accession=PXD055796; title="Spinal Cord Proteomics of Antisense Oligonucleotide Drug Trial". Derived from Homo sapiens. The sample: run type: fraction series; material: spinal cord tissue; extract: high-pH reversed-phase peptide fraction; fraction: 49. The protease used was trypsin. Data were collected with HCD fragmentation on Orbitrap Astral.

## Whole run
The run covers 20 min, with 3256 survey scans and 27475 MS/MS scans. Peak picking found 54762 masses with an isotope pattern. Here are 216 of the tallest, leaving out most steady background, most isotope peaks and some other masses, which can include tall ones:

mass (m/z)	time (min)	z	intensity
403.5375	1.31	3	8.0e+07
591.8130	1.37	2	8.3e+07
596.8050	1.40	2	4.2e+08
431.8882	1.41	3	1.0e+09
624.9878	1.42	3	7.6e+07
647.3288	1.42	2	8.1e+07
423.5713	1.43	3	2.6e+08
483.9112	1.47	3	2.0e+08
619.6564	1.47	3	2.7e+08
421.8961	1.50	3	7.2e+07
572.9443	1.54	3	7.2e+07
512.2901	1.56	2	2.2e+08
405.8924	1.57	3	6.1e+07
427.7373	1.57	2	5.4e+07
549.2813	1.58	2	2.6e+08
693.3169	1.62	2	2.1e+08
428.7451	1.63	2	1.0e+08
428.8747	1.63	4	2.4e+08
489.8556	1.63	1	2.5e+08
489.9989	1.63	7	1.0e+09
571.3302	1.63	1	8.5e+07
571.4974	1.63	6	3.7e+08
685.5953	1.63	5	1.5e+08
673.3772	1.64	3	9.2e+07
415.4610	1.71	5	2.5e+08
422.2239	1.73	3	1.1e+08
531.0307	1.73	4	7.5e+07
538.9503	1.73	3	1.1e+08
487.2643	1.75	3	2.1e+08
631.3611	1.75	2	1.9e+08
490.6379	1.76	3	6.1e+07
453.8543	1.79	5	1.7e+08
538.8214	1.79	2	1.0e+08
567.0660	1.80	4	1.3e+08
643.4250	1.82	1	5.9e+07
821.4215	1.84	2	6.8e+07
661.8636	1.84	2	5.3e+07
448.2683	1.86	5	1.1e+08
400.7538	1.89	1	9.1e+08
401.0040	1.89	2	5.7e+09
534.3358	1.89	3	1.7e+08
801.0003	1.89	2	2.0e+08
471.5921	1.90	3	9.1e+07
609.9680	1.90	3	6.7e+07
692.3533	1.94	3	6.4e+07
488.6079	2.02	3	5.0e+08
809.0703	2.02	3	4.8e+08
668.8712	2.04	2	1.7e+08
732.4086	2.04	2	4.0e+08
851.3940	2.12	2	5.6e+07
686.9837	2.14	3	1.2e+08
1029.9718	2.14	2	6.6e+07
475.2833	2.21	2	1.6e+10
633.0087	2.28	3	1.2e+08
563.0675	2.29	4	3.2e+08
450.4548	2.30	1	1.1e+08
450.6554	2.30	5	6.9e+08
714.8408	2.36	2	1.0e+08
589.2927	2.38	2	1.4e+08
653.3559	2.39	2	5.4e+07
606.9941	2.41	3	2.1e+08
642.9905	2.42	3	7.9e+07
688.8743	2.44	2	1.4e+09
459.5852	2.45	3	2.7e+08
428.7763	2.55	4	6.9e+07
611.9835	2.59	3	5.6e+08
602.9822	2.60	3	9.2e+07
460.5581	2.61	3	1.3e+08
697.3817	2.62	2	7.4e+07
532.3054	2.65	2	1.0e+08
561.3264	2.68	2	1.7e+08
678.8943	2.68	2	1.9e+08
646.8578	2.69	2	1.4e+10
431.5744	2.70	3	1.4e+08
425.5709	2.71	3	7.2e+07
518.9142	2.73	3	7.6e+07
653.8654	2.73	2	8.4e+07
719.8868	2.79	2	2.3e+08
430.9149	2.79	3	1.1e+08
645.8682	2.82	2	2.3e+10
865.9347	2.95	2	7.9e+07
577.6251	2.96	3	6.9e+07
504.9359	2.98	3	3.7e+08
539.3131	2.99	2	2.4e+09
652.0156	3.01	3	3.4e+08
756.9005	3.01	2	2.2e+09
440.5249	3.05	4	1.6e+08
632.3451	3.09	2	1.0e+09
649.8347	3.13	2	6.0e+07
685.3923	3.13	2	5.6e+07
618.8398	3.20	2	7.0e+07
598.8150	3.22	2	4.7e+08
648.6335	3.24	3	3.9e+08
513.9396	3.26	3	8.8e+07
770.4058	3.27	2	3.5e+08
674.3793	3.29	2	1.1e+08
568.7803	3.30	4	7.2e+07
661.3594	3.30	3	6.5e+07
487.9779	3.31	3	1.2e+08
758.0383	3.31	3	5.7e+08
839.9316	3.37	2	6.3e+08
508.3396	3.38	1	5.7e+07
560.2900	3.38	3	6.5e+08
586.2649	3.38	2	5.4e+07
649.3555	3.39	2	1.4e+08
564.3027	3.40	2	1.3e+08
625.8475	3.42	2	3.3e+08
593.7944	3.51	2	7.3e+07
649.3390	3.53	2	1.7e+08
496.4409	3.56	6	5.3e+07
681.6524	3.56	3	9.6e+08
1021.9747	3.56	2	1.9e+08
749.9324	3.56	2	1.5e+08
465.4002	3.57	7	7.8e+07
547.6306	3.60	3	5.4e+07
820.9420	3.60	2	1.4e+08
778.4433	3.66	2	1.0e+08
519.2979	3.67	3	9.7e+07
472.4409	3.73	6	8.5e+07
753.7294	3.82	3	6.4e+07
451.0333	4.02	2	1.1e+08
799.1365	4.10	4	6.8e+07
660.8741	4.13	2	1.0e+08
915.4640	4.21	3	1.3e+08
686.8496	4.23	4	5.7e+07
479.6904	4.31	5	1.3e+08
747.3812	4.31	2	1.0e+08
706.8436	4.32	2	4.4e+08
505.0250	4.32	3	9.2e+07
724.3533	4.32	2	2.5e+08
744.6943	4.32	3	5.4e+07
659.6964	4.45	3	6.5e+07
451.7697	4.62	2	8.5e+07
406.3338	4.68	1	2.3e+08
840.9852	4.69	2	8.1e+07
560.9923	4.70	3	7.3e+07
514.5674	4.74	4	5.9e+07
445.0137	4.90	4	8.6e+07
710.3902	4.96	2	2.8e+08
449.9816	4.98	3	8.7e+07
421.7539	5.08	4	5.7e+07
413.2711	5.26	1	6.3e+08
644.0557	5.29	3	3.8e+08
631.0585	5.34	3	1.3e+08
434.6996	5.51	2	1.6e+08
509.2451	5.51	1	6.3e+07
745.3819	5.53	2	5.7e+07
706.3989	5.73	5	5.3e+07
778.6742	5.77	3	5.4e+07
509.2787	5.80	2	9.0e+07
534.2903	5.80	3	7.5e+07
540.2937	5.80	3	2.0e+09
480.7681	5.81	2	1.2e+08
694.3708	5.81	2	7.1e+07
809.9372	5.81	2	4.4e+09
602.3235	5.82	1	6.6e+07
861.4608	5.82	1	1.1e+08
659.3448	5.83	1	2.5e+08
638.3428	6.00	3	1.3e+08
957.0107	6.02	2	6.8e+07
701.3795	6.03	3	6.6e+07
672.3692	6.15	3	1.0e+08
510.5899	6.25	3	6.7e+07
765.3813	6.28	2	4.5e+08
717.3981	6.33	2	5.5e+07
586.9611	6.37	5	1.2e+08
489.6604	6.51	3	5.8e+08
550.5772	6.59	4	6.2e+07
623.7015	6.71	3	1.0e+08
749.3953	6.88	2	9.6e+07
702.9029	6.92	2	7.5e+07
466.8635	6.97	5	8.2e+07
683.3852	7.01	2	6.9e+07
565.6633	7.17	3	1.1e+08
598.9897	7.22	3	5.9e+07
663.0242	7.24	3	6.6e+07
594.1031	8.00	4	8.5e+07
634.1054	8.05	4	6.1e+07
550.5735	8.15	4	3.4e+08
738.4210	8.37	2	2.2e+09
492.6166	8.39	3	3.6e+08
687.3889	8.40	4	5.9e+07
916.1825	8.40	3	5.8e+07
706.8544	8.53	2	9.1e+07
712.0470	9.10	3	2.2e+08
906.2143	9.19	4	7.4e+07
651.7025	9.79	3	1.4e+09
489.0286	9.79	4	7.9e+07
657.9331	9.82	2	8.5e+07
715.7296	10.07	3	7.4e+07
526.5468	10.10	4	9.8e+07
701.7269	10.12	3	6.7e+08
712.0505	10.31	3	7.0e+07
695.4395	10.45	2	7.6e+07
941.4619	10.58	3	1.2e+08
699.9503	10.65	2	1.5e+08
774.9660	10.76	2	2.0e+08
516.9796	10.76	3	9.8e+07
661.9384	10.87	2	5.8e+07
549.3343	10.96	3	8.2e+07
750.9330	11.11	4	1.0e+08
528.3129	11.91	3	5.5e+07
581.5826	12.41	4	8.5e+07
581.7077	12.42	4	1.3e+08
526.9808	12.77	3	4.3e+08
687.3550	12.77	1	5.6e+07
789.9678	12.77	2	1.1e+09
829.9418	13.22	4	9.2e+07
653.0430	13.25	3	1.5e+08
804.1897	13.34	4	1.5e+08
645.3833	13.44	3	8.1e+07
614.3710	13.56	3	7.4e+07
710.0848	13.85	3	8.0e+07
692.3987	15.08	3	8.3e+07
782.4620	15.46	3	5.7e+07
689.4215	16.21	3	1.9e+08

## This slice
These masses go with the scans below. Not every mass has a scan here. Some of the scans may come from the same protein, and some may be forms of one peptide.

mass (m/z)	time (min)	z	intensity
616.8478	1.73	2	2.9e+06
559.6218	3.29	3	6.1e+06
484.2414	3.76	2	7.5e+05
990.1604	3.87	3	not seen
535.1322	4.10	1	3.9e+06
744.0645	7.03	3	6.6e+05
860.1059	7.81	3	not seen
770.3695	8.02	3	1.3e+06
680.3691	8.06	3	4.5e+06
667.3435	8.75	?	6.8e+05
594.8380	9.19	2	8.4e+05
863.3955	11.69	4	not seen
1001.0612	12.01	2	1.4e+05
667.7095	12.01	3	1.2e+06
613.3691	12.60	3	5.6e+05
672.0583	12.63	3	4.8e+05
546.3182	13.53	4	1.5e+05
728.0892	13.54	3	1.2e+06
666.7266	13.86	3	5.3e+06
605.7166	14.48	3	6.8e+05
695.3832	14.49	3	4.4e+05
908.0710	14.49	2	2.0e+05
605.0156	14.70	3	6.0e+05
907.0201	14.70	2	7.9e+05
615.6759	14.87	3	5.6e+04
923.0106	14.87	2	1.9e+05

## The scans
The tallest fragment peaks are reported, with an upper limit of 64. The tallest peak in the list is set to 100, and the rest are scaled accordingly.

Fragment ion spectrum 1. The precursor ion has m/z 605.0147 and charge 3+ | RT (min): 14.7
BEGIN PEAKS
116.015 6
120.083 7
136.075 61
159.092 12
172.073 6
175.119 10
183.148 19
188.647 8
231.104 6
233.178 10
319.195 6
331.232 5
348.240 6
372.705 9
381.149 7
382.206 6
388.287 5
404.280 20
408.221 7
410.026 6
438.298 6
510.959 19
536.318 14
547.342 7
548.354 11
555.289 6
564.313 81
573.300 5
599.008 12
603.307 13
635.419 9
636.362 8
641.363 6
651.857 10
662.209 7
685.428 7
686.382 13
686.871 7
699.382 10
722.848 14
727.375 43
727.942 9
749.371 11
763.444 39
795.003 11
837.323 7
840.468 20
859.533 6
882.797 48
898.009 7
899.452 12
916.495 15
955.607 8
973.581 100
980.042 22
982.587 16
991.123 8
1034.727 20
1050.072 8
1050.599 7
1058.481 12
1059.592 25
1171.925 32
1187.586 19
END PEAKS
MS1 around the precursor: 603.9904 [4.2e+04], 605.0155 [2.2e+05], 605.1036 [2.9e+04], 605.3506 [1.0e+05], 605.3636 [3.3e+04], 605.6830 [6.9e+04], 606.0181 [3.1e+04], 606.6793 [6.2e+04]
ID: [+304.2071]-VC[+57.0215]YLPLNTFLLR
ID confidence: 99%
Marked peaks:
BEGIN PEAKS
116.015 6 (?)
120.083 7 (?)
136.075 61 (immonium Y)
159.092 12 (?)
172.073 6 (?)
175.119 10 (y1)
183.148 19 (?)
188.647 8 (?)
231.104 6 (?)
233.178 10 (?)
319.195 6 (?)
331.232 5 (?)
348.240 6 (?)
372.705 9 (?)
381.149 7 (?)
382.206 6 (?)
388.287 5 (?)
404.280 20 (b1)
408.221 7 (?)
410.026 6 (?)
438.298 6 (?)
510.959 19 (?)
536.318 14 (a2)
547.342 7 (?)
548.354 11 (y4)
555.289 6 (?)
564.313 81 (b2)
573.300 5 (int(PLNTF))
599.008 12 (p-H2O³⁺)
603.307 13 (?)
635.419 9 (?)
636.362 8 (?)
641.363 6 (?)
651.857 10 (?)
662.209 7 (?)
685.428 7 (?)
686.382 13 (int(PLNTFL))
686.871 7 (?)
699.382 10 (a3)
722.848 14 (?)
727.375 43 (b3)
727.942 9 (?)
749.371 11 (?)
763.444 39 (y6)
795.003 11 (?)
837.323 7 (?)
840.468 20 (?)
859.533 6 (?)
882.797 48 (?)
898.009 7 (?)
899.452 12 (?)
916.495 15 (?)
955.607 8 (?)
973.581 100 (y8)
980.042 22 (?)
982.587 16 (?)
991.123 8 (?)
1034.727 20 (?)
1050.072 8 (?)
1050.599 7 (b6)
1058.481 12 (?)
1059.592 25 (?)
1171.925 32 (?)
1187.586 19 (?)
END PEAKS

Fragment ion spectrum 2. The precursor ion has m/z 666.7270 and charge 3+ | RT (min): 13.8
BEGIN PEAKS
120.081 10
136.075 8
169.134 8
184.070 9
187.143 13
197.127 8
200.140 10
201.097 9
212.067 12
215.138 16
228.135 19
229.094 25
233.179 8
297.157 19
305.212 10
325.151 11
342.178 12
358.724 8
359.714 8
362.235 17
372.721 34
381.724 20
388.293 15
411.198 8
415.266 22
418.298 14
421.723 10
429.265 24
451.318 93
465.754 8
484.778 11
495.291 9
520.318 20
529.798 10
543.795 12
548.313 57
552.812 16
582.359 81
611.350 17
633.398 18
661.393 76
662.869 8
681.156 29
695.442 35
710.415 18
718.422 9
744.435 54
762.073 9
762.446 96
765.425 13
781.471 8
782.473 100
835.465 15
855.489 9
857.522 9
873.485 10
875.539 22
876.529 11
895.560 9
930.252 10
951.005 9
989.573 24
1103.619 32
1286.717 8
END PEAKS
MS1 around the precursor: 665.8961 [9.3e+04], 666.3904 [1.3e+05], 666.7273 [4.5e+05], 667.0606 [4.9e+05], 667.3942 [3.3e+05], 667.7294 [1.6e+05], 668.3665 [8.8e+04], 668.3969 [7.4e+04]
ID: [+304.2071]-GWLTINNISLMK[+304.2071]
ID confidence: 99%
Marked peaks:
BEGIN PEAKS
120.081 10 (?)
136.075 8 (?)
169.134 8 (?)
184.070 9 (?)
187.143 13 (int(LT-CO))
197.127 8 (int(LT-H2O))
200.140 10 (int(IN-CO))
201.097 9 (int(NN-CO))
212.067 12 (?)
215.138 16 (int(LT))
228.135 19 (int(IN))
229.094 25 (int(NN))
233.179 8 (?)
297.157 19 (?)
305.212 10 (tag ion)
325.151 11 (?)
342.178 12 (int(INN))
358.724 8 (?)
359.714 8 (?)
362.235 17 (b1)
372.721 34 (?)
381.724 20 (?)
388.293 15 (?)
411.198 8 (?)
415.266 22 (?)
418.298 14 (?)
421.723 10 (?)
429.265 24 (?)
451.318 93 (y1)
465.754 8 (?)
484.778 11 (?)
495.291 9 (?)
520.318 20 (a2)
529.798 10 (?)
543.795 12 (?)
548.313 57 (b2)
552.812 16 (?)
582.359 81 (y2)
611.350 17 (?)
633.398 18 (a3)
661.393 76 (b3)
662.869 8 (?)
681.156 29 (?)
695.442 35 (y3)
710.415 18 (?)
718.422 9 (?)
744.435 54 (b4-H2O)
762.073 9 (?)
762.446 96 (b4)
765.425 13 (?)
781.471 8 (?)
782.473 100 (y4)
835.465 15 (?)
855.489 9 (?)
857.522 9 (b5-H2O)
873.485 10 (?)
875.539 22 (b5)
876.529 11 (?)
895.560 9 (y5)
930.252 10 (?)
951.005 9 (?)
989.573 24 (b6)
1103.619 32 (b7)
1286.717 8 (b9-NH3)
END PEAKS

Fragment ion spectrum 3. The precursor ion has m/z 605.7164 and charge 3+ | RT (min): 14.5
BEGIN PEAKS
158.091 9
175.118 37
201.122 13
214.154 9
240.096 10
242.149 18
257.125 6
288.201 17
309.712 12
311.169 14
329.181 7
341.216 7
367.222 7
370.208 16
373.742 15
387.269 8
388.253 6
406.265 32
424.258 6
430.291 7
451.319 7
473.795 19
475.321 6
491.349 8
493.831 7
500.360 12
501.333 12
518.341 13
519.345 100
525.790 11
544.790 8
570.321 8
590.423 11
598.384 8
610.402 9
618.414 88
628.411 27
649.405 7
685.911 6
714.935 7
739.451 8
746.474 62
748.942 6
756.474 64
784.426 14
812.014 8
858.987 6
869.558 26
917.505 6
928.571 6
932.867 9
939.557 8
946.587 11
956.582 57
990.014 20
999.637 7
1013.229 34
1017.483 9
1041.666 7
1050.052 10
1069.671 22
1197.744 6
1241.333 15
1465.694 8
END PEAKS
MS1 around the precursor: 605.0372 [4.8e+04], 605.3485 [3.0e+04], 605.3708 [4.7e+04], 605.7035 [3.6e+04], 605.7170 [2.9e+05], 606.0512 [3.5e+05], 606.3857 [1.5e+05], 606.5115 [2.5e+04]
ID: [+304.2071]-TLVQLSLQQLVLR
ID confidence: 99%
Marked peaks:
BEGIN PEAKS
158.091 9 (y1-NH3)
175.118 37 (y1)
201.122 13 (int(LS))
214.154 9 (int(QL-CO))
240.096 10 (?)
242.149 18 (int(QL))
257.125 6 (int(QQ))
288.201 17 (y2)
309.712 12 (?)
311.169 14 (int(QLS-H2O))
329.181 7 (int(QLS))
341.216 7 (int(LVQ))
367.222 7 (?)
370.208 16 (int(LQQ))
373.742 15 (?)
387.269 8 (y3)
388.253 6 (?)
406.265 32 (b1)
424.258 6 (?)
430.291 7 (?)
451.319 7 (?)
473.795 19 (?)
475.321 6 (?)
491.349 8 (a2)
493.831 7 (?)
500.360 12 (y4)
501.333 12 (b2-H2O)
518.341 13 (?)
519.345 100 (b2)
525.790 11 (?)
544.790 8 (?)
570.321 8 (?)
590.423 11 (a3)
598.384 8 (?)
610.402 9 (?)
618.414 88 (b3)
628.411 27 (y5)
649.405 7 (?)
685.911 6 (?)
714.935 7 (?)
739.451 8 (y6-NH3)
746.474 62 (b4)
748.942 6 (?)
756.474 64 (y6)
784.426 14 (?)
812.014 8 (?)
858.987 6 (?)
869.558 26 (y7)
917.505 6 (?)
928.571 6 (b6-H2O)
932.867 9 (?)
939.557 8 (y8-NH3)
946.587 11 (b6)
956.582 57 (y8)
990.014 20 (?)
999.637 7 (?)
1013.229 34 (?)
1017.483 9 (?)
1041.666 7 (b7-H2O)
1050.052 10 (?)
1069.671 22 (y9)
1197.744 6 (y10)
1241.333 15 (?)
1465.694 8 (?)
END PEAKS

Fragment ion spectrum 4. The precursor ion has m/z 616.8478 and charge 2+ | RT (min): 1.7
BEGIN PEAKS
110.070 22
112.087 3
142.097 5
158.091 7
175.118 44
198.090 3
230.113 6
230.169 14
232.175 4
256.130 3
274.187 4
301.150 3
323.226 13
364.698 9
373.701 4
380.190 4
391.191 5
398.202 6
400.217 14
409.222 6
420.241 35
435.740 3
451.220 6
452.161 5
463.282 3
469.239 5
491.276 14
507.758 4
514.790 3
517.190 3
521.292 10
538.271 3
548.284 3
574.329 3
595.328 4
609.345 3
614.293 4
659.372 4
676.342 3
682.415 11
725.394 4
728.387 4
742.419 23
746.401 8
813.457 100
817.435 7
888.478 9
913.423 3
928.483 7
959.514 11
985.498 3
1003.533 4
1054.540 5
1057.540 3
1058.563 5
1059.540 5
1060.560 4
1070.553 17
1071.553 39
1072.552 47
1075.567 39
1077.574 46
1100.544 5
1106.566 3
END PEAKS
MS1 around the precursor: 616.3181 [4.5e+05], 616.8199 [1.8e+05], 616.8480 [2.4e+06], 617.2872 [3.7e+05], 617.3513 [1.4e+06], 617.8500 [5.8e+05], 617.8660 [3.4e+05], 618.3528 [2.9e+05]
ID: [+304.2071]-DAPASAAAVR
ID confidence: 99%
Marked peaks:
BEGIN PEAKS
110.070 22 (?)
112.087 3 (immonium R-NH3)
142.097 5 (?)
158.091 7 (y1-NH3)
175.118 44 (y1)
198.090 3 (?)
230.113 6 (int(ASA))
230.169 14 (?)
232.175 4 (?)
256.130 3 (int(PAS))
274.187 4 (y2)
301.150 3 (int(ASAA))
323.226 13 (?)
364.698 9 (?)
373.701 4 (?)
380.190 4 (?)
391.191 5 (?)
398.202 6 (int(PASAA))
400.217 14 (?)
409.222 6 (?)
420.241 35 (b1)
435.740 3 (?)
451.220 6 (?)
452.161 5 (?)
463.282 3 (a2)
469.239 5 (int(PASAAA))
491.276 14 (b2)
507.758 4 (?)
514.790 3 (?)
517.190 3 (?)
521.292 10 (?)
538.271 3 (?)
548.284 3 (?)
574.329 3 (y6)
595.328 4 (?)
609.345 3 (?)
614.293 4 (?)
659.372 4 (b4)
676.342 3 (?)
682.415 11 (?)
725.394 4 (y8-NH3)
728.387 4 (b5-H2O)
742.419 23 (y8)
746.401 8 (b5)
813.457 100 (y9)
817.435 7 (b6)
888.478 9 (b7)
913.423 3 (?)
928.483 7 (?)
959.514 11 (b8)
985.498 3 (?)
1003.533 4 (?)
1054.540 5 (?)
1057.540 3 (?)
1058.563 5 (?)
1059.540 5 (?)
1060.560 4 (?)
1070.553 17 (?)
1071.553 39 (?)
1072.552 47 (?)
1075.567 39 (?)
1077.574 46 (?)
1100.544 5 (?)
1106.566 3 (?)
END PEAKS

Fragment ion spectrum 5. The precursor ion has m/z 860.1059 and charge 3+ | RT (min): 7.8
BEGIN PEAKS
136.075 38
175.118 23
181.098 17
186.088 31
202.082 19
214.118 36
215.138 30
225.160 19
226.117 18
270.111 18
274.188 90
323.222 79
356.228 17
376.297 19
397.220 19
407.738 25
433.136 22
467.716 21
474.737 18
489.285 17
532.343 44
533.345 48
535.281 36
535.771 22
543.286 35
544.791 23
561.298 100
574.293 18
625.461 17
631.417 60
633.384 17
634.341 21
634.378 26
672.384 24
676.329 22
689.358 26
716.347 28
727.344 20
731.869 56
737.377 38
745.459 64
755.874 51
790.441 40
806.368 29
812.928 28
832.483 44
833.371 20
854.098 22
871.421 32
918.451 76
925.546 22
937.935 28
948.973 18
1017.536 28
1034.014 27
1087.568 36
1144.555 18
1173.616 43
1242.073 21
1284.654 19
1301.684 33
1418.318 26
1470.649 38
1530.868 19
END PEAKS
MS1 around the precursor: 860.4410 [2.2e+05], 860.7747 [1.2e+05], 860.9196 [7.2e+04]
ID: [+304.2071]-VQVNSEGC[+57.0215]VQGVVLEDGTEVR
ID confidence: 99%
Marked peaks:
BEGIN PEAKS
136.075 38 (?)
175.118 23 (y1)
181.098 17 (?)
186.088 31 (?)
202.082 19 (?)
214.118 36 (?)
215.138 30 (?)
225.160 19 (?)
226.117 18 (?)
270.111 18 (?)
274.188 90 (y2)
323.222 79 (?)
356.228 17 (?)
376.297 19 (?)
397.220 19 (?)
407.738 25 (?)
433.136 22 (?)
467.716 21 (?)
474.737 18 (?)
489.285 17 (?)
532.343 44 (b2)
533.345 48 (?)
535.281 36 (?)
535.771 22 (?)
543.286 35 (y5-H2O)
544.791 23 (?)
561.298 100 (y5)
574.293 18 (?)
625.461 17 (?)
631.417 60 (b3)
633.384 17 (?)
634.341 21 (?)
634.378 26 (?)
672.384 24 (?)
676.329 22 (y6)
689.358 26 (?)
716.347 28 (?)
727.344 20 (?)
731.869 56 (?)
737.377 38 (?)
745.459 64 (b4)
755.874 51 (?)
790.441 40 (?)
806.368 29 (?)
812.928 28 (?)
832.483 44 (b5)
833.371 20 (?)
854.098 22 (p-H2O³⁺)
871.421 32 (?)
918.451 76 (y8)
925.546 22 (?)
937.935 28 (?)
948.973 18 (?)
1017.536 28 (y9)
1034.014 27 (?)
1087.568 36 (?)
1144.555 18 (?)
1173.616 43 (y11)
1242.073 21 (?)
1284.654 19 (y12-NH3)
1301.684 33 (y12)
1418.318 26 (?)
1470.649 38 (?)
1530.868 19 (?)
END PEAKS

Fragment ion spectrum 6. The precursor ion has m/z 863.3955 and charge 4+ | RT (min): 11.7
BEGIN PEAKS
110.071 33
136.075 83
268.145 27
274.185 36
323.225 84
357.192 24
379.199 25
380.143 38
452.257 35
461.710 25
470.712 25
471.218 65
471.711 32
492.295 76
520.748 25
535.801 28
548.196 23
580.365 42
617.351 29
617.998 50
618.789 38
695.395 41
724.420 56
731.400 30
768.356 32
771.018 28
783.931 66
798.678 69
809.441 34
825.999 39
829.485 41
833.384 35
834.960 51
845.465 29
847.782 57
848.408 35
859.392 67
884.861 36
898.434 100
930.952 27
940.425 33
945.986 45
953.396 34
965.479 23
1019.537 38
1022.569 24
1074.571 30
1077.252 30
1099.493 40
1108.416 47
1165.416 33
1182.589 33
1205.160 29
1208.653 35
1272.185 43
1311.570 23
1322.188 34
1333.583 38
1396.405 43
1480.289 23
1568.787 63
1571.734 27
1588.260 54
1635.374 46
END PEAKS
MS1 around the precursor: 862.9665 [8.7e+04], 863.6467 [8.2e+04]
ID: [+304.2071]-M[+15.9949]TEEEVEMLVAGHEDSNGC[+57.0215]INYEAFVR with an M+1 precursor
ID confidence: 35%
Marked peaks:
BEGIN PEAKS
110.071 33 (immonium H)
136.075 83 (immonium Y)
268.145 27 (?)
274.185 36 (y2)
323.225 84 (?)
357.192 24 (?)
379.199 25 (?)
380.143 38 (?)
452.257 35 (b1)
461.710 25 (?)
470.712 25 (?)
471.218 65 (?)
471.711 32 (?)
492.295 76 (y4)
520.748 25 (?)
535.801 28 (?)
548.196 23 (?)
580.365 42 (?)
617.351 29 (?)
617.998 50 (?)
618.789 38 (?)
695.395 41 (?)
724.420 56 (?)
731.400 30 (?)
768.356 32 (?)
771.018 28 (?)
783.931 66 (?)
798.678 69 (?)
809.441 34 (?)
825.999 39 (?)
829.485 41 (?)
833.384 35 (?)
834.960 51 (?)
845.465 29 (?)
847.782 57 (?)
848.408 35 (?)
859.392 67 (?)
884.861 36 (?)
898.434 100 (y7)
930.952 27 (?)
940.425 33 (b5)
945.986 45 (?)
953.396 34 (?)
965.479 23 (?)
1019.537 38 (?)
1022.569 24 (?)
1074.571 30 (?)
1077.252 30 (?)
1099.493 40 (?)
1108.416 47 (?)
1165.416 33 (?)
1182.589 33 (?)
1205.160 29 (?)
1208.653 35 (?)
1272.185 43 (?)
1311.570 23 (y23-NH3²⁺)
1322.188 34 (?)
1333.583 38 (b21²⁺)
1396.405 43 (?)
1480.289 23 (?)
1568.787 63 (?)
1571.734 27 (?)
1588.260 54 (?)
1635.374 46 (?)
END PEAKS

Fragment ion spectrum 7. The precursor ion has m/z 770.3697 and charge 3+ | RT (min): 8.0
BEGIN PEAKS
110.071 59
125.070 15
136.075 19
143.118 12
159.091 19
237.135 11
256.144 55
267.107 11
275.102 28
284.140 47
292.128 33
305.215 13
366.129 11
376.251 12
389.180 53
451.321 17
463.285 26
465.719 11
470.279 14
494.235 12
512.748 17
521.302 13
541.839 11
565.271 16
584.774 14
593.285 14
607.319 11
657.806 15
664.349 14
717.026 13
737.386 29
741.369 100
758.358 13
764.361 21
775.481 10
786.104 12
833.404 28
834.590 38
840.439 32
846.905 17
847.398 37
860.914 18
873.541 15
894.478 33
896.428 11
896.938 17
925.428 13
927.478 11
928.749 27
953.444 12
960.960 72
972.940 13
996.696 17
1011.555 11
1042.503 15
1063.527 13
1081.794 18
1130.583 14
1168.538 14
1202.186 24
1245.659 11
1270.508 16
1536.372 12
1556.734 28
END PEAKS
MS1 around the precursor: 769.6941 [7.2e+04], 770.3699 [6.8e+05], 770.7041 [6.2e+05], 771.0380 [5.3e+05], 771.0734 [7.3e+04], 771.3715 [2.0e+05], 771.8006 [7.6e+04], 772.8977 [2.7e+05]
ID: [+304.2071]-ASYDVSDSGQLEHVQPWS
ID confidence: 99%
Marked peaks:
BEGIN PEAKS
110.071 59 (immonium H)
125.070 15 (?)
136.075 19 (immonium Y)
143.118 12 (?)
159.091 19 (immonium W)
237.135 11 (int(HV))
256.144 55 (int(PW-CO))
267.107 11 (int(EH))
275.102 28 (?)
284.140 47 (int(PW))
292.128 33 (y2)
305.215 13 (tag ion)
366.129 11 (int(SYD))
376.251 12 (b1)
389.180 53 (y3)
451.321 17 (?)
463.285 26 (b2)
465.719 11 (?)
470.279 14 (?)
494.235 12 (int(EHVQ))
512.748 17 (?)
521.302 13 (?)
541.839 11 (?)
565.271 16 (?)
584.774 14 (?)
593.285 14 (?)
607.319 11 (?)
657.806 15 (?)
664.349 14 (?)
717.026 13 (?)
737.386 29 (?)
741.369 100 (b4)
758.358 13 (?)
764.361 21 (p-H2O³⁺)
775.481 10 (?)
786.104 12 (?)
833.404 28 (?)
834.590 38 (?)
840.439 32 (b5)
846.905 17 (?)
847.398 37 (b13²⁺)
860.914 18 (?)
873.541 15 (?)
894.478 33 (?)
896.428 11 (?)
896.938 17 (b14²⁺)
925.428 13 (?)
927.478 11 (b6)
928.749 27 (?)
953.444 12 (?)
960.960 72 (b15²⁺)
972.940 13 (?)
996.696 17 (?)
1011.555 11 (?)
1042.503 15 (b7)
1063.527 13 (?)
1081.794 18 (?)
1130.583 14 (?)
1168.538 14 (b9-H2O)
1202.186 24 (?)
1245.659 11 (?)
1270.508 16 (?)
1536.372 12 (?)
1556.734 28 (b12)
END PEAKS

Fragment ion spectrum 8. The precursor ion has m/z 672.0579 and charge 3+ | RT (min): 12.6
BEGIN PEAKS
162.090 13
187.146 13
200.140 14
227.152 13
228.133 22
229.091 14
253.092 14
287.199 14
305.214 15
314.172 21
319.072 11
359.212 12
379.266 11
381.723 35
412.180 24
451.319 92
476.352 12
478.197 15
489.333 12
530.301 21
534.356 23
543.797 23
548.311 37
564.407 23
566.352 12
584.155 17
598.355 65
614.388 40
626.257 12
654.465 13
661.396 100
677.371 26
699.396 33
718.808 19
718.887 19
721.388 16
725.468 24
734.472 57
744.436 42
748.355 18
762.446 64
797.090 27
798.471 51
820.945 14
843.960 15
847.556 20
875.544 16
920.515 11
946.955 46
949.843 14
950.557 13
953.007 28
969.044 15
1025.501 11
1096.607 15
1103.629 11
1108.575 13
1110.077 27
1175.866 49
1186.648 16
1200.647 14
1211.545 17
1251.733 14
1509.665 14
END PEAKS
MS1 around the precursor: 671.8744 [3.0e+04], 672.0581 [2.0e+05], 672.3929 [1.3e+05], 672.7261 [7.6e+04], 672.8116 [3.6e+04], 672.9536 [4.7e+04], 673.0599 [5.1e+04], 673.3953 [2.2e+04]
Compared with scan 2, this peptide measures about 15.99 Da heavier. The peaks in common include that scan's b2, b3, b4, b5, b7 and y1. Shifted by that mass: that scan's y2 to 598.355, y4 to 798.471.
ID: [+304.2071]-GWLTINNISLM[+15.9949]K[+304.2071]
ID confidence: 99%
Marked peaks:
BEGIN PEAKS
162.090 13 (?)
187.146 13 (?)
200.140 14 (?)
227.152 13 (?)
228.133 22 (?)
229.091 14 (?)
253.092 14 (?)
287.199 14 (?)
305.214 15 (tag ion)
314.172 21 (?)
319.072 11 (?)
359.212 12 (?)
379.266 11 (?)
381.723 35 (?)
412.180 24 (?)
451.319 92 (y1)
476.352 12 (?)
478.197 15 (?)
489.333 12 (?)
530.301 21 (b2-H2O)
534.356 23 (y2-CH4SO)
543.797 23 (?)
548.311 37 (b2)
564.407 23 (?)
566.352 12 (?)
584.155 17 (?)
598.355 65 (y2)
614.388 40 (?)
626.257 12 (?)
654.465 13 (?)
661.396 100 (b3)
677.371 26 (?)
699.396 33 (?)
718.808 19 (?)
718.887 19 (?)
721.388 16 (?)
725.468 24 (?)
734.472 57 (y4-CH4SO)
744.436 42 (b4-H2O)
748.355 18 (?)
762.446 64 (b4)
797.090 27 (?)
798.471 51 (y4)
820.945 14 (?)
843.960 15 (?)
847.556 20 (y5-CH4SO)
875.544 16 (b5)
920.515 11 (?)
946.955 46 (?)
949.843 14 (?)
950.557 13 (?)
953.007 28 (?)
969.044 15 (?)
1025.501 11 (?)
1096.607 15 (?)
1103.629 11 (b7)
1108.575 13 (?)
1110.077 27 (?)
1175.866 49 (?)
1186.648 16 (?)
1200.647 14 (?)
1211.545 17 (?)
1251.733 14 (?)
1509.665 14 (?)
END PEAKS

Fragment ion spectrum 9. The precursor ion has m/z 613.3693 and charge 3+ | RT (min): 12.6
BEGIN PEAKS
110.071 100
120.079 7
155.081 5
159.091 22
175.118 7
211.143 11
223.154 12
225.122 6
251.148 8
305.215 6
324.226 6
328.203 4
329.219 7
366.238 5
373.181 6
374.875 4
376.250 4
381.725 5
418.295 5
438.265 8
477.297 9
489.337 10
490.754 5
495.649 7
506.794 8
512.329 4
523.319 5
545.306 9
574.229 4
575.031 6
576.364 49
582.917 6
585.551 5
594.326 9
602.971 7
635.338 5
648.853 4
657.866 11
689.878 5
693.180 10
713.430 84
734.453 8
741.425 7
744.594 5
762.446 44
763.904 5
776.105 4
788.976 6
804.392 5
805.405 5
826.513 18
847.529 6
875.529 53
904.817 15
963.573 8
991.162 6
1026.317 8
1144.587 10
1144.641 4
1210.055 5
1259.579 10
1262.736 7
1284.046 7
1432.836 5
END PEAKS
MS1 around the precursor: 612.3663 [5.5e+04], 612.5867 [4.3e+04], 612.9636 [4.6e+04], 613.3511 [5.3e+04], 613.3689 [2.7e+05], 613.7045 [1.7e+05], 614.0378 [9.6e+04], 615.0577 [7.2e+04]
ID: [+304.2071]-TAVWLHIPILQSR
ID confidence: 99%
Marked peaks:
BEGIN PEAKS
110.071 100 (immonium H)
120.079 7 (?)
155.081 5 (?)
159.091 22 (immonium W)
175.118 7 (y1)
211.143 11 (int(IP))
223.154 12 (int(LH-CO))
225.122 6 (?)
251.148 8 (int(LH))
305.215 6 (tag ion)
324.226 6 (int(IPI))
328.203 4 (?)
329.219 7 (?)
366.238 5 (?)
373.181 6 (y3-NH3)
374.875 4 (?)
376.250 4 (?)
381.725 5 (?)
418.295 5 (?)
438.265 8 (?)
477.297 9 (b2)
489.337 10 (?)
490.754 5 (?)
495.649 7 (?)
506.794 8 (b6²⁺)
512.329 4 (?)
523.319 5 (?)
545.306 9 (?)
574.229 4 (?)
575.031 6 (?)
576.364 49 (b3)
582.917 6 (?)
585.551 5 (?)
594.326 9 (?)
602.971 7 (?)
635.338 5 (?)
648.853 4 (?)
657.866 11 (?)
689.878 5 (?)
693.180 10 (?)
713.430 84 (y6)
734.453 8 (a4)
741.425 7 (?)
744.594 5 (?)
762.446 44 (b4)
763.904 5 (?)
776.105 4 (?)
788.976 6 (b11²⁺)
804.392 5 (?)
805.405 5 (?)
826.513 18 (y7)
847.529 6 (a5)
875.529 53 (b5)
904.817 15 (?)
963.573 8 (y8)
991.162 6 (?)
1026.317 8 (?)
1144.587 10 (?)
1144.641 4 (?)
1210.055 5 (?)
1259.579 10 (?)
1262.736 7 (y10)
1284.046 7 (?)
1432.836 5 (y12)
END PEAKS

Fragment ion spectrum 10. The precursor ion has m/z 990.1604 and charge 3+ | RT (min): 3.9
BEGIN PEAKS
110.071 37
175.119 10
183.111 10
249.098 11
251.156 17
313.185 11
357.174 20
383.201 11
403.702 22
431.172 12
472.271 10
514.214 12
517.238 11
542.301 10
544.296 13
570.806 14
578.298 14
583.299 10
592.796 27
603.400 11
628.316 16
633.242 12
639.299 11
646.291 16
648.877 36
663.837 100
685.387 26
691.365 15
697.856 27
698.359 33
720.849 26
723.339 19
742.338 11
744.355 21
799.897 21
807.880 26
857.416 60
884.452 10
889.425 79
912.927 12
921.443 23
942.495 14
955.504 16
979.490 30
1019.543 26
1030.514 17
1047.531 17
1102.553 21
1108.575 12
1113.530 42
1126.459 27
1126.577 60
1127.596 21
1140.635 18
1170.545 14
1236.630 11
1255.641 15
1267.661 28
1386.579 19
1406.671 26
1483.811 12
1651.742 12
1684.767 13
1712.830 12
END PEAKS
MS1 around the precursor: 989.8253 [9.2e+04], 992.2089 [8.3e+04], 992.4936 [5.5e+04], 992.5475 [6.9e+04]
ID: [+304.2071]-RDDDGALHAAC[+57.0215]QVQPSATLDAAQPR with an M+1 precursor
ID confidence: 99%
Marked peaks:
BEGIN PEAKS
110.071 37 (immonium H)
175.119 10 (y1)
183.111 10 (?)
249.098 11 (?)
251.156 17 (?)
313.185 11 (?)
357.174 20 (int(DGAL))
383.201 11 (y3-NH3)
403.702 22 (b4²⁺)
431.172 12 (?)
472.271 10 (?)
514.214 12 (?)
517.238 11 (?)
542.301 10 (y5)
544.296 13 (?)
570.806 14 (?)
578.298 14 (?)
583.299 10 (?)
592.796 27 (b8²⁺)
603.400 11 (?)
628.316 16 (b9²⁺)
633.242 12 (?)
639.299 11 (?)
646.291 16 (?)
648.877 36 (?)
663.837 100 (b10²⁺)
685.387 26 (?)
691.365 15 (b3)
697.856 27 (?)
698.359 33 (?)
720.849 26 (?)
723.339 19 (?)
742.338 11 (?)
744.355 21 (?)
799.897 21 (?)
807.880 26 (b12²⁺)
857.416 60 (b13²⁺)
884.452 10 (?)
889.425 79 (?)
912.927 12 (b14-NH3²⁺)
921.443 23 (b14²⁺)
942.495 14 (y9)
955.504 16 (?)
979.490 30 (?)
1019.543 26 (a7)
1030.514 17 (b7-NH3)
1047.531 17 (b7)
1102.553 21 (?)
1108.575 12 (y11-H2O)
1113.530 42 (?)
1126.459 27 (?)
1126.577 60 (y11)
1127.596 21 (?)
1140.635 18 (?)
1170.545 14 (?)
1236.630 11 (y12-H2O)
1255.641 15 (b9)
1267.661 28 (?)
1386.579 19 (?)
1406.671 26 (?)
1483.811 12 (?)
1651.742 12 (?)
1684.767 13 (?)
1712.830 12 (y16)
END PEAKS

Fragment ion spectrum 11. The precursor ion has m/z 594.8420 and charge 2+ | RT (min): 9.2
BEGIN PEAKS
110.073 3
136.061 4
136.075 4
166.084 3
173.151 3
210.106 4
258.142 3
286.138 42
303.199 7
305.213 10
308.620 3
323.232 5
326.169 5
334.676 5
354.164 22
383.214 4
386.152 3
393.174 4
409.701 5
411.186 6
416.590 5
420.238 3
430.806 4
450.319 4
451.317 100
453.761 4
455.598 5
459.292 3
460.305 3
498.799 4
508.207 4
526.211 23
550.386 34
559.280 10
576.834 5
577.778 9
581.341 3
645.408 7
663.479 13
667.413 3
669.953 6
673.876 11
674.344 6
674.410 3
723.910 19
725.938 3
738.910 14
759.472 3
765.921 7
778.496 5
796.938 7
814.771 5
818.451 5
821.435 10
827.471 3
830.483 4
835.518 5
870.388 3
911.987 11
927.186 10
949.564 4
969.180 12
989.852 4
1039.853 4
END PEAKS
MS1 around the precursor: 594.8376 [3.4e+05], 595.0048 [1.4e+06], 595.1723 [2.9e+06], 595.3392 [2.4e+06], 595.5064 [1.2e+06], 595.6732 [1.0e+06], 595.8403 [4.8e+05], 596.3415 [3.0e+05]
ID: no reliable match

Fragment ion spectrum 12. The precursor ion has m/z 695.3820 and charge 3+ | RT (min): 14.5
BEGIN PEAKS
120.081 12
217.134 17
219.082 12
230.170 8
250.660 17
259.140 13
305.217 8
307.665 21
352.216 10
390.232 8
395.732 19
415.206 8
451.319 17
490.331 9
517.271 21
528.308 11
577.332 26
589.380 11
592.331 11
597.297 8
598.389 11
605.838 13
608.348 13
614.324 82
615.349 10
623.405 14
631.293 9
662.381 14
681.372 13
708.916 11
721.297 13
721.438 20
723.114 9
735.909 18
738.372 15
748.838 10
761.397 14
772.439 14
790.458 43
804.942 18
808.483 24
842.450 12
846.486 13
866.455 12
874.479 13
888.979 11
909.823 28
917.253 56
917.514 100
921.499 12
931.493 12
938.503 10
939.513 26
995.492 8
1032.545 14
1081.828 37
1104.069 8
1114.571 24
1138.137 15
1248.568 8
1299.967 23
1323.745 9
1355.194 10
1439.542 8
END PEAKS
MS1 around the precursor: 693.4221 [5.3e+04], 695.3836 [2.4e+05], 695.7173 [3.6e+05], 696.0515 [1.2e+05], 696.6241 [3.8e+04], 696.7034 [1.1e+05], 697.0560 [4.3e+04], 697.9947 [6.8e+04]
ID: [+304.2071]-TTTLSMLTGLFPPTSGR
ID confidence: 99%
Marked peaks:
BEGIN PEAKS
120.081 12 (immonium F)
217.134 17 (?)
219.082 12 (?)
230.170 8 (?)
250.660 17 (?)
259.140 13 (y5²⁺)
305.217 8 (?)
307.665 21 (y6²⁺)
352.216 10 (?)
390.232 8 (?)
395.732 19 (?)
415.206 8 (?)
451.319 17 (?)
490.331 9 (?)
517.271 21 (y5)
528.308 11 (?)
577.332 26 (?)
589.380 11 (?)
592.331 11 (?)
597.297 8 (y6-NH3)
598.389 11 (?)
605.838 13 (?)
608.348 13 (b3)
614.324 82 (y6)
615.349 10 (?)
623.405 14 (?)
631.293 9 (?)
662.381 14 (?)
681.372 13 (?)
708.916 11 (?)
721.297 13 (?)
721.438 20 (b4)
723.114 9 (?)
735.909 18 (?)
738.372 15 (?)
748.838 10 (?)
761.397 14 (y7)
772.439 14 (?)
790.458 43 (b5-H2O)
804.942 18 (?)
808.483 24 (b5)
842.450 12 (?)
846.486 13 (?)
866.455 12 (?)
874.479 13 (y8)
888.979 11 (?)
909.823 28 (?)
917.253 56 (?)
917.514 100 (?)
921.499 12 (b6-H2O)
931.493 12 (y9)
938.503 10 (?)
939.513 26 (b6)
995.492 8 (?)
1032.545 14 (y10)
1081.828 37 (?)
1104.069 8 (?)
1114.571 24 (?)
1138.137 15 (?)
1248.568 8 (?)
1299.967 23 (?)
1323.745 9 (b10)
1355.194 10 (?)
1439.542 8 (?)
END PEAKS

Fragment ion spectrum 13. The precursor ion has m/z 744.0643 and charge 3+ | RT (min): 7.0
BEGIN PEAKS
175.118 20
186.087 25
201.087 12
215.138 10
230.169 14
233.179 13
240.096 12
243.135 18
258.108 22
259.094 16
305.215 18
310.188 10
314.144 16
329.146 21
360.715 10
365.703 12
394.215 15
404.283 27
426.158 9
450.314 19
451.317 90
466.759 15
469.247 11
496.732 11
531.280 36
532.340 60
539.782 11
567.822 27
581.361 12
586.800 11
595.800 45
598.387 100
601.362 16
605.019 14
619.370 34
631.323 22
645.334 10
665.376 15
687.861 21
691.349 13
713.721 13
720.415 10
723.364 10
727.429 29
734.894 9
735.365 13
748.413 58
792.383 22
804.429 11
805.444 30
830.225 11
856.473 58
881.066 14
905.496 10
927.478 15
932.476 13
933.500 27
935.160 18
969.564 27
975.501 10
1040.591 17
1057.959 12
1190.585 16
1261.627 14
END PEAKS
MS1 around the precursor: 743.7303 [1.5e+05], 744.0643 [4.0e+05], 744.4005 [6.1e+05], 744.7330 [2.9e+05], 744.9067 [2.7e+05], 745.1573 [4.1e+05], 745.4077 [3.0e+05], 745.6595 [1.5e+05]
ID: [+304.2071]-VQSEGQQEALEEFK[+304.2071]
ID confidence: 99%
Marked peaks:
BEGIN PEAKS
175.118 20 (?)
186.087 25 (int(GQ))
201.087 12 (int(EA))
215.138 10 (int(LE-CO))
230.169 14 (?)
233.179 13 (?)
240.096 12 (int(QE-H2O))
243.135 18 (int(LE))
258.108 22 (int(QE))
259.094 16 (int(EE))
305.215 18 (tag ion)
310.188 10 (?)
314.144 16 (int(GQQ))
329.146 21 (int(QEA))
360.715 10 (?)
365.703 12 (?)
394.215 15 (?)
404.283 27 (b1)
426.158 9 (?)
450.314 19 (?)
451.317 90 (y1)
466.759 15 (?)
469.247 11 (?)
496.732 11 (?)
531.280 36 (?)
532.340 60 (b2)
539.782 11 (?)
567.822 27 (?)
581.361 12 (y2-NH3)
586.800 11 (?)
595.800 45 (?)
598.387 100 (y2)
601.362 16 (b3-H2O)
605.019 14 (?)
619.370 34 (b3)
631.323 22 (?)
645.334 10 (?)
665.376 15 (?)
687.861 21 (?)
691.349 13 (?)
713.721 13 (?)
720.415 10 (a4)
723.364 10 (?)
727.429 29 (y3)
734.894 9 (?)
735.365 13 (?)
748.413 58 (b4)
792.383 22 (?)
804.429 11 (?)
805.444 30 (b5)
830.225 11 (?)
856.473 58 (y4)
881.066 14 (?)
905.496 10 (a6)
927.478 15 (?)
932.476 13 (?)
933.500 27 (b6)
935.160 18 (?)
969.564 27 (y5)
975.501 10 (?)
1040.591 17 (y6)
1057.959 12 (?)
1190.585 16 (b8)
1261.627 14 (b9)
END PEAKS

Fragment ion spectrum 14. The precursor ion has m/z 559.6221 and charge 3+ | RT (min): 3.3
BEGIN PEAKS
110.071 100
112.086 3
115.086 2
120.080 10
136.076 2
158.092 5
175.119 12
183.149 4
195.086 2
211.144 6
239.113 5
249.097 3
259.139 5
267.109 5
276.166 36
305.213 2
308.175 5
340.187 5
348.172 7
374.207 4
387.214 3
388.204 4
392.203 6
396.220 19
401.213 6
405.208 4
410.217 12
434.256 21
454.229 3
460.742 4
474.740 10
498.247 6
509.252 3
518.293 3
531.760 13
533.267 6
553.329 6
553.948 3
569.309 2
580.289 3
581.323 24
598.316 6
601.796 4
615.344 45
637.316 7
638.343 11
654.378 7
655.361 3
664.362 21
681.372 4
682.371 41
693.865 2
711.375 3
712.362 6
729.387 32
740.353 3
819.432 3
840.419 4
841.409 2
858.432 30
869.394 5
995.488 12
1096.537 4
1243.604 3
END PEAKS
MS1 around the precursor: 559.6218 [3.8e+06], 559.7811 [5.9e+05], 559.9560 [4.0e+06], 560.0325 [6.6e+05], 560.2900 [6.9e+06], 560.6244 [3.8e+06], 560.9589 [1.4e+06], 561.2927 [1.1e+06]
ID: [+304.2071]-EFTHENPLETR
ID confidence: 99%
Marked peaks:
BEGIN PEAKS
110.071 100 (immonium H)
112.086 3 (immonium R-NH3)
115.086 2 (?)
120.080 10 (immonium F)
136.076 2 (?)
158.092 5 (y1-NH3)
175.119 12 (y1)
183.149 4 (int(PL-CO))
195.086 2 (?)
211.144 6 (int(PL))
239.113 5 (int(TH))
249.097 3 (int(HE-H2O))
259.139 5 (y2-NH3)
267.109 5 (int(HE))
276.166 36 (y2)
305.213 2 (tag ion)
308.175 5 (y5²⁺)
340.187 5 (int(PLE))
348.172 7 (?)
374.207 4 (?)
387.214 3 (?)
388.204 4 (?)
392.203 6 (?)
396.220 19 (?)
401.213 6 (b4-H2O²⁺)
405.208 4 (y3)
410.217 12 (b4²⁺)
434.256 21 (b1)
454.229 3 (int(ENPL))
460.742 4 (?)
474.740 10 (b5²⁺)
498.247 6 (y8²⁺)
509.252 3 (?)
518.293 3 (y4)
531.760 13 (b6²⁺)
533.267 6 (?)
553.329 6 (a2)
553.948 3 (p-NH3³⁺)
569.309 2 (?)
580.289 3 (b7²⁺)
581.323 24 (b2)
598.316 6 (y5-NH3)
601.796 4 (?)
615.344 45 (y5)
637.316 7 (?)
638.343 11 (?)
654.378 7 (a3)
655.361 3 (?)
664.362 21 (b3-H2O)
681.372 4 (?)
682.371 41 (b3)
693.865 2 (?)
711.375 3 (y6-H2O)
712.362 6 (y6-NH3)
729.387 32 (y6)
740.353 3 (?)
819.432 3 (b4)
840.419 4 (y7-H2O)
841.409 2 (y7-NH3)
858.432 30 (y7)
869.394 5 (?)
995.488 12 (y8)
1096.537 4 (y9)
1243.604 3 (y10)
END PEAKS

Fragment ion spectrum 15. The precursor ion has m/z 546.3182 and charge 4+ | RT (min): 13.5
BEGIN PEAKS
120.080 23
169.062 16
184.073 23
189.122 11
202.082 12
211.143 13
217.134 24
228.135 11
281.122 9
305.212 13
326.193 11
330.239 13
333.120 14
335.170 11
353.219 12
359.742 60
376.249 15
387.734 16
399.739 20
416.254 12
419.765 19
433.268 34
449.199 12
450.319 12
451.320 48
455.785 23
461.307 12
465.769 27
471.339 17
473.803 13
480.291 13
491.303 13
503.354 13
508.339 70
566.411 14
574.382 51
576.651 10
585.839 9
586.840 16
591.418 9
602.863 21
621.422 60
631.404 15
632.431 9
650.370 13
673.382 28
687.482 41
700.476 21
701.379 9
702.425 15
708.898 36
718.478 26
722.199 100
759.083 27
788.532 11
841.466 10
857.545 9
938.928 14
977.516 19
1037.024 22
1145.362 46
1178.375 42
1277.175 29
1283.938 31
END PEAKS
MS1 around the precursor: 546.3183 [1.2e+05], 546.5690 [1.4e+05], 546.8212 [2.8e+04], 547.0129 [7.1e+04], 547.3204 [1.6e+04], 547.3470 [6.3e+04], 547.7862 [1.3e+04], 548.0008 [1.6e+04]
ID: [+304.2071]-VIGLTC[+57.0215]ALGSGMPLGK[+304.2071]
ID confidence: 90%
Marked peaks:
BEGIN PEAKS
120.080 23 (?)
169.062 16 (?)
184.073 23 (int(GSG-H2O))
189.122 11 (?)
202.082 12 (int(GSG))
211.143 13 (?)
217.134 24 (?)
228.135 11 (?)
281.122 9 (?)
305.212 13 (tag ion)
326.193 11 (?)
330.239 13 (?)
333.120 14 (int(TC[+57.0215]A))
335.170 11 (?)
353.219 12 (?)
359.742 60 (y4²⁺)
376.249 15 (?)
387.734 16 (?)
399.739 20 (?)
416.254 12 (?)
419.765 19 (?)
433.268 34 (?)
449.199 12 (?)
450.319 12 (?)
451.320 48 (y1)
455.785 23 (?)
461.307 12 (?)
465.769 27 (?)
471.339 17 (?)
473.803 13 (?)
480.291 13 (?)
491.303 13 (?)
503.354 13 (?)
508.339 70 (y2)
566.411 14 (?)
574.382 51 (b3)
576.651 10 (?)
585.839 9 (?)
586.840 16 (?)
591.418 9 (?)
602.863 21 (?)
621.422 60 (y3)
631.404 15 (?)
632.431 9 (?)
650.370 13 (?)
673.382 28 (?)
687.482 41 (b4)
700.476 21 (?)
701.379 9 (?)
702.425 15 (?)
708.898 36 (?)
718.478 26 (y4)
722.199 100 (?)
759.083 27 (?)
788.532 11 (b5)
841.466 10 (?)
857.545 9 (?)
938.928 14 (?)
977.516 19 (?)
1037.024 22 (?)
1145.362 46 (?)
1178.375 42 (?)
1277.175 29 (?)
1283.938 31 (?)
END PEAKS

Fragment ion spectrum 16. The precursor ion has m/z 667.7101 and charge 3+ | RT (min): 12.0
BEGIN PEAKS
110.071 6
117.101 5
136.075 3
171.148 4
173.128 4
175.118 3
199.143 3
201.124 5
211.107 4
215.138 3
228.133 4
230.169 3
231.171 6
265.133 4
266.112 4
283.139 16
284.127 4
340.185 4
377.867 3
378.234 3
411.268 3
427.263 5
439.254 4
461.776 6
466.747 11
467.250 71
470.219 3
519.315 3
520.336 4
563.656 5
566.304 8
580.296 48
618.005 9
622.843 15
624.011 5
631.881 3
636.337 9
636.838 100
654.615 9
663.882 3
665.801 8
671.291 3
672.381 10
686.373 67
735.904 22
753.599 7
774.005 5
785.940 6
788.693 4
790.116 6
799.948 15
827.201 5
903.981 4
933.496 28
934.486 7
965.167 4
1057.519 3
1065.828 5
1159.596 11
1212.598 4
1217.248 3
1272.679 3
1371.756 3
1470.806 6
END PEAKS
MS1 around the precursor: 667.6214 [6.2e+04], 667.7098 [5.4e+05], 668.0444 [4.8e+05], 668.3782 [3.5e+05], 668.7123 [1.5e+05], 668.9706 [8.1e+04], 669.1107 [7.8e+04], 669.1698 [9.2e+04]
ID: [+304.2071]-RDIEDPEIVVQATVL
ID confidence: 99%
Marked peaks:
BEGIN PEAKS
110.071 6 (?)
117.101 5 (?)
136.075 3 (?)
171.148 4 (int(VV-CO))
173.128 4 (int(TV-CO))
175.118 3 (?)
199.143 3 (int(VV))
201.124 5 (int(TV))
211.107 4 (?)
215.138 3 (?)
228.133 4 (int(VQ))
230.169 3 (?)
231.171 6 (y2)
265.133 4 (?)
266.112 4 (?)
283.139 16 (?)
284.127 4 (?)
340.185 4 (int(PEI))
377.867 3 (?)
378.234 3 (?)
411.268 3 (?)
427.263 5 (?)
439.254 4 (int(PEIV))
461.776 6 (?)
466.747 11 (?)
467.250 71 (b5²⁺)
470.219 3 (?)
519.315 3 (?)
520.336 4 (?)
563.656 5 (?)
566.304 8 (?)
580.296 48 (b7²⁺)
618.005 9 (?)
622.843 15 (?)
624.011 5 (?)
631.881 3 (?)
636.337 9 (?)
636.838 100 (b8²⁺)
654.615 9 (?)
663.882 3 (?)
665.801 8 (?)
671.291 3 (?)
672.381 10 (?)
686.373 67 (b9²⁺)
735.904 22 (b10²⁺)
753.599 7 (?)
774.005 5 (?)
785.940 6 (?)
788.693 4 (?)
790.116 6 (?)
799.948 15 (b11²⁺)
827.201 5 (?)
903.981 4 (?)
933.496 28 (b5)
934.486 7 (?)
965.167 4 (?)
1057.519 3 (?)
1065.828 5 (?)
1159.596 11 (b7)
1212.598 4 (?)
1217.248 3 (?)
1272.679 3 (b8)
1371.756 3 (b9)
1470.806 6 (b10)
END PEAKS

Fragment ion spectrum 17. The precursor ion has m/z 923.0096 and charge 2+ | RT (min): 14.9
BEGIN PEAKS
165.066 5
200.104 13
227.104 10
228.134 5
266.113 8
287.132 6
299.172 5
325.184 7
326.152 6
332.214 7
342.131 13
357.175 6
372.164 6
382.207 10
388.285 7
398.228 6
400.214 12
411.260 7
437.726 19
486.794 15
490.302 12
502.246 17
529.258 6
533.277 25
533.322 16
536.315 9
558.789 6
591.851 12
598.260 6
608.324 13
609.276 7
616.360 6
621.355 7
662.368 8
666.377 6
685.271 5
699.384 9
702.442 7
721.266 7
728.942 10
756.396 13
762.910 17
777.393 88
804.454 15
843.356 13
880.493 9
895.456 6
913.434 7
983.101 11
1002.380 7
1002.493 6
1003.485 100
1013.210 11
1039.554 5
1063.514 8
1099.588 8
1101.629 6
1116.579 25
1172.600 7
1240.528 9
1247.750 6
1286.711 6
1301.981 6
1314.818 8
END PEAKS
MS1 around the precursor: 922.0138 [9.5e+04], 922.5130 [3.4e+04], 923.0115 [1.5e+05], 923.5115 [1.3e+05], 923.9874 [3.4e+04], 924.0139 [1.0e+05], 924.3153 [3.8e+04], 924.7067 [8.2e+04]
Relative to scan 16, the neutral mass is about 156.10 Da lighter. Shifted by that mass: scan 16's b5 to 777.393 (b4 here), b7 to 1003.485 (b6 here), b8 to 1116.579 (b7 here).
ID: [+304.2071]-DIEDPEIVVQATVL
ID confidence: 90%
Marked peaks:
BEGIN PEAKS
165.066 5 (?)
200.104 13 (?)
227.104 10 (?)
228.134 5 (?)
266.113 8 (?)
287.132 6 (?)
299.172 5 (int(VQA))
325.184 7 (?)
326.152 6 (?)
332.214 7 (y3)
342.131 13 (int(EDP))
357.175 6 (?)
372.164 6 (?)
382.207 10 (?)
388.285 7 (?)
398.228 6 (?)
400.214 12 (int(VQAT))
411.260 7 (?)
437.726 19 (?)
486.794 15 (?)
490.302 12 (?)
502.246 17 (?)
529.258 6 (?)
533.277 25 (?)
533.322 16 (b2)
536.315 9 (?)
558.789 6 (?)
591.851 12 (?)
598.260 6 (?)
608.324 13 (?)
609.276 7 (?)
616.360 6 (?)
621.355 7 (?)
662.368 8 (b3)
666.377 6 (int(PEIVVQ))
685.271 5 (?)
699.384 9 (?)
702.442 7 (?)
721.266 7 (?)
728.942 10 (?)
756.396 13 (?)
762.910 17 (?)
777.393 88 (b4)
804.454 15 (?)
843.356 13 (?)
880.493 9 (?)
895.456 6 (?)
913.434 7 (?)
983.101 11 (?)
1002.380 7 (?)
1002.493 6 (?)
1003.485 100 (b6)
1013.210 11 (?)
1039.554 5 (?)
1063.514 8 (?)
1099.588 8 (?)
1101.629 6 (?)
1116.579 25 (b7)
1172.600 7 (?)
1240.528 9 (?)
1247.750 6 (?)
1286.711 6 (?)
1301.981 6 (?)
1314.818 8 (?)
END PEAKS

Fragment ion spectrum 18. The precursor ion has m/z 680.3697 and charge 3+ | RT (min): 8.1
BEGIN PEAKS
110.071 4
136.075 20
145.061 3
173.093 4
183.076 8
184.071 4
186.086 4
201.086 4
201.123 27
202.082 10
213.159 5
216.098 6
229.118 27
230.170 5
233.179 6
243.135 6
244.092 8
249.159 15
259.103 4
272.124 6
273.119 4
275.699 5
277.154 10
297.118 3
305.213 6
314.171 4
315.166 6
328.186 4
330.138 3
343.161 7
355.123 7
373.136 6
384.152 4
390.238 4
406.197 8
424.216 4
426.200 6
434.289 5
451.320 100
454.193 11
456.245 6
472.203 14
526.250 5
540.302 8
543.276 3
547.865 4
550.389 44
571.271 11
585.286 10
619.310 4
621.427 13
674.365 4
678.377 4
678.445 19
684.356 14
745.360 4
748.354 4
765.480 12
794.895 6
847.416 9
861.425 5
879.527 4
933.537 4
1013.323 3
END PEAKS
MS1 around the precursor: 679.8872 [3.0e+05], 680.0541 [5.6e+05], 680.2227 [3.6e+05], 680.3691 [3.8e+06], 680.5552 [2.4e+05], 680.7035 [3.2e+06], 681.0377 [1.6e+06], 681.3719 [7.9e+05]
ID: VEAGDVIYIEANSGAVK[+304.2071]
ID confidence: 99%
Marked peaks:
BEGIN PEAKS
110.071 4 (?)
136.075 20 (immonium Y)
145.061 3 (int(SG))
173.093 4 (int(EA-CO))
183.076 8 (int(EA-H2O))
184.071 4 (int(NS-H2O))
186.086 4 (int(AN))
201.086 4 (int(EA))
201.123 27 (a2)
202.082 10 (int(NS))
213.159 5 (int(VI))
216.098 6 (int(SGA))
229.118 27 (b2)
230.170 5 (?)
233.179 6 (?)
243.135 6 (int(IE))
244.092 8 (int(AGD))
249.159 15 (int(IY-CO))
259.103 4 (int(NSG))
272.124 6 (int(GDV))
273.119 4 (int(ANS))
275.699 5 (y2²⁺)
277.154 10 (int(IY))
297.118 3 (?)
305.213 6 (tag ion)
314.171 4 (int(IEA))
315.166 6 (int(SGAV))
328.186 4 (int(DVI))
330.138 3 (int(ANSG))
343.161 7 (int(AGDV))
355.123 7 (?)
373.136 6 (int(EAGD))
384.152 4 (?)
390.238 4 (int(IYI))
406.197 8 (int(YIE))
424.216 4 (?)
426.200 6 (?)
434.289 5 (y1-NH3)
451.320 100 (y1)
454.193 11 (b5-H2O)
456.245 6 (?)
472.203 14 (b5)
526.250 5 (?)
540.302 8 (y8²⁺)
543.276 3 (a6)
547.865 4 (?)
550.389 44 (y2)
571.271 11 (b6)
585.286 10 (?)
619.310 4 (?)
621.427 13 (y3)
674.365 4 (p-H2O³⁺)
678.377 4 (y10²⁺)
678.445 19 (y4)
684.356 14 (b7)
745.360 4 (?)
748.354 4 (?)
765.480 12 (y5)
794.895 6 (?)
847.416 9 (b8)
861.425 5 (?)
879.527 4 (y6)
933.537 4 (y7-NH3)
1013.323 3 (?)
END PEAKS

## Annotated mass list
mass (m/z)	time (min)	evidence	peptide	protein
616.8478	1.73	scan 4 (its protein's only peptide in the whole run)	[+304.2071]-DAPASAAAVR	AKR7A2 (rests on one peptide)
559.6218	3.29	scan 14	[+304.2071]-EFTHENPLETR	ATP1A2
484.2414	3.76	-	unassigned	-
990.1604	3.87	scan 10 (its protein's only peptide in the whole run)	[+304.2071]-RDDDGALHAAC[+57.0215]QVQPSATLDAAQPR with an M+1 precursor	SOD3 (rests on one peptide)
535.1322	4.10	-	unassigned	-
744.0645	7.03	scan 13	[+304.2071]-VQSEGQQEALEEFK[+304.2071]	ABCA3
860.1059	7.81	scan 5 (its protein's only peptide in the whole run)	[+304.2071]-VQVNSEGC[+57.0215]VQGVVLEDGTEVR	PYROXD2 (rests on one peptide)
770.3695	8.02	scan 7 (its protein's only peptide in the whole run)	[+304.2071]-ASYDVSDSGQLEHVQPWS	PFKP (rests on one peptide)
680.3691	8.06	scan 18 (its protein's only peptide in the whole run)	VEAGDVIYIEANSGAVK[+304.2071]	RUVBL1 (rests on one peptide)
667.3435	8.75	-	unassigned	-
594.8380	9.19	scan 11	unassigned	-
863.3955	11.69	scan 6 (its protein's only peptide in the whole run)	[+304.2071]-M[+15.9949]TEEEVEMLVAGHEDSNGC[+57.0215]INYEAFVR with an M+1 precursor (only a guess)	MYL6, if the peptide is right (rests on one peptide)
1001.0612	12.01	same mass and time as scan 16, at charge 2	[+304.2071]-RDIEDPEIVVQATVL	PDXK
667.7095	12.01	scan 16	[+304.2071]-RDIEDPEIVVQATVL	PDXK
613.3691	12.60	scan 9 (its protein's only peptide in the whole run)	[+304.2071]-TAVWLHIPILQSR	NUDT6 (rests on one peptide)
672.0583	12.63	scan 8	[+304.2071]-GWLTINNISLM[+15.9949]K[+304.2071]	DNM2
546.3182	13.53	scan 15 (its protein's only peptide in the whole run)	[+304.2071]-VIGLTC[+57.0215]ALGSGMPLGK[+304.2071]	CLCN2 (rests on one peptide)
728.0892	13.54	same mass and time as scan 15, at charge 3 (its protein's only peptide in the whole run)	[+304.2071]-VIGLTC[+57.0215]ALGSGMPLGK[+304.2071]	CLCN2 (rests on one peptide)
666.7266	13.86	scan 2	[+304.2071]-GWLTINNISLMK[+304.2071]	DNM2
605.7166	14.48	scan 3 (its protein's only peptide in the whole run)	[+304.2071]-TLVQLSLQQLVLR	ERMP1 (rests on one peptide)
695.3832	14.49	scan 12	[+304.2071]-TTTLSMLTGLFPPTSGR	ABCA3
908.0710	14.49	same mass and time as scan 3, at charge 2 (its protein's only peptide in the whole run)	[+304.2071]-TLVQLSLQQLVLR	ERMP1 (rests on one peptide)
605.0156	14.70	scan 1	[+304.2071]-VC[+57.0215]YLPLNTFLLR	FARP1
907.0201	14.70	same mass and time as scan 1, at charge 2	[+304.2071]-VC[+57.0215]YLPLNTFLLR	FARP1
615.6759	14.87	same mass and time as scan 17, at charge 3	[+304.2071]-DIEDPEIVVQATVL	PDXK
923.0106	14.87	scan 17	[+304.2071]-DIEDPEIVVQATVL	PDXK

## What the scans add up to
- Scans 12 and 13: 2 peptides of Phospholipid-transporting ATPase ABCA3 (ABCA3, Q99758). These scans cover residues 573-589 and 1615-1628 of its 1704 residues.
- Scans 16 and 17: 2 peptides of Pyridoxal kinase (PDXK, O00764). These scans cover residues 298-312 of its 312 residues.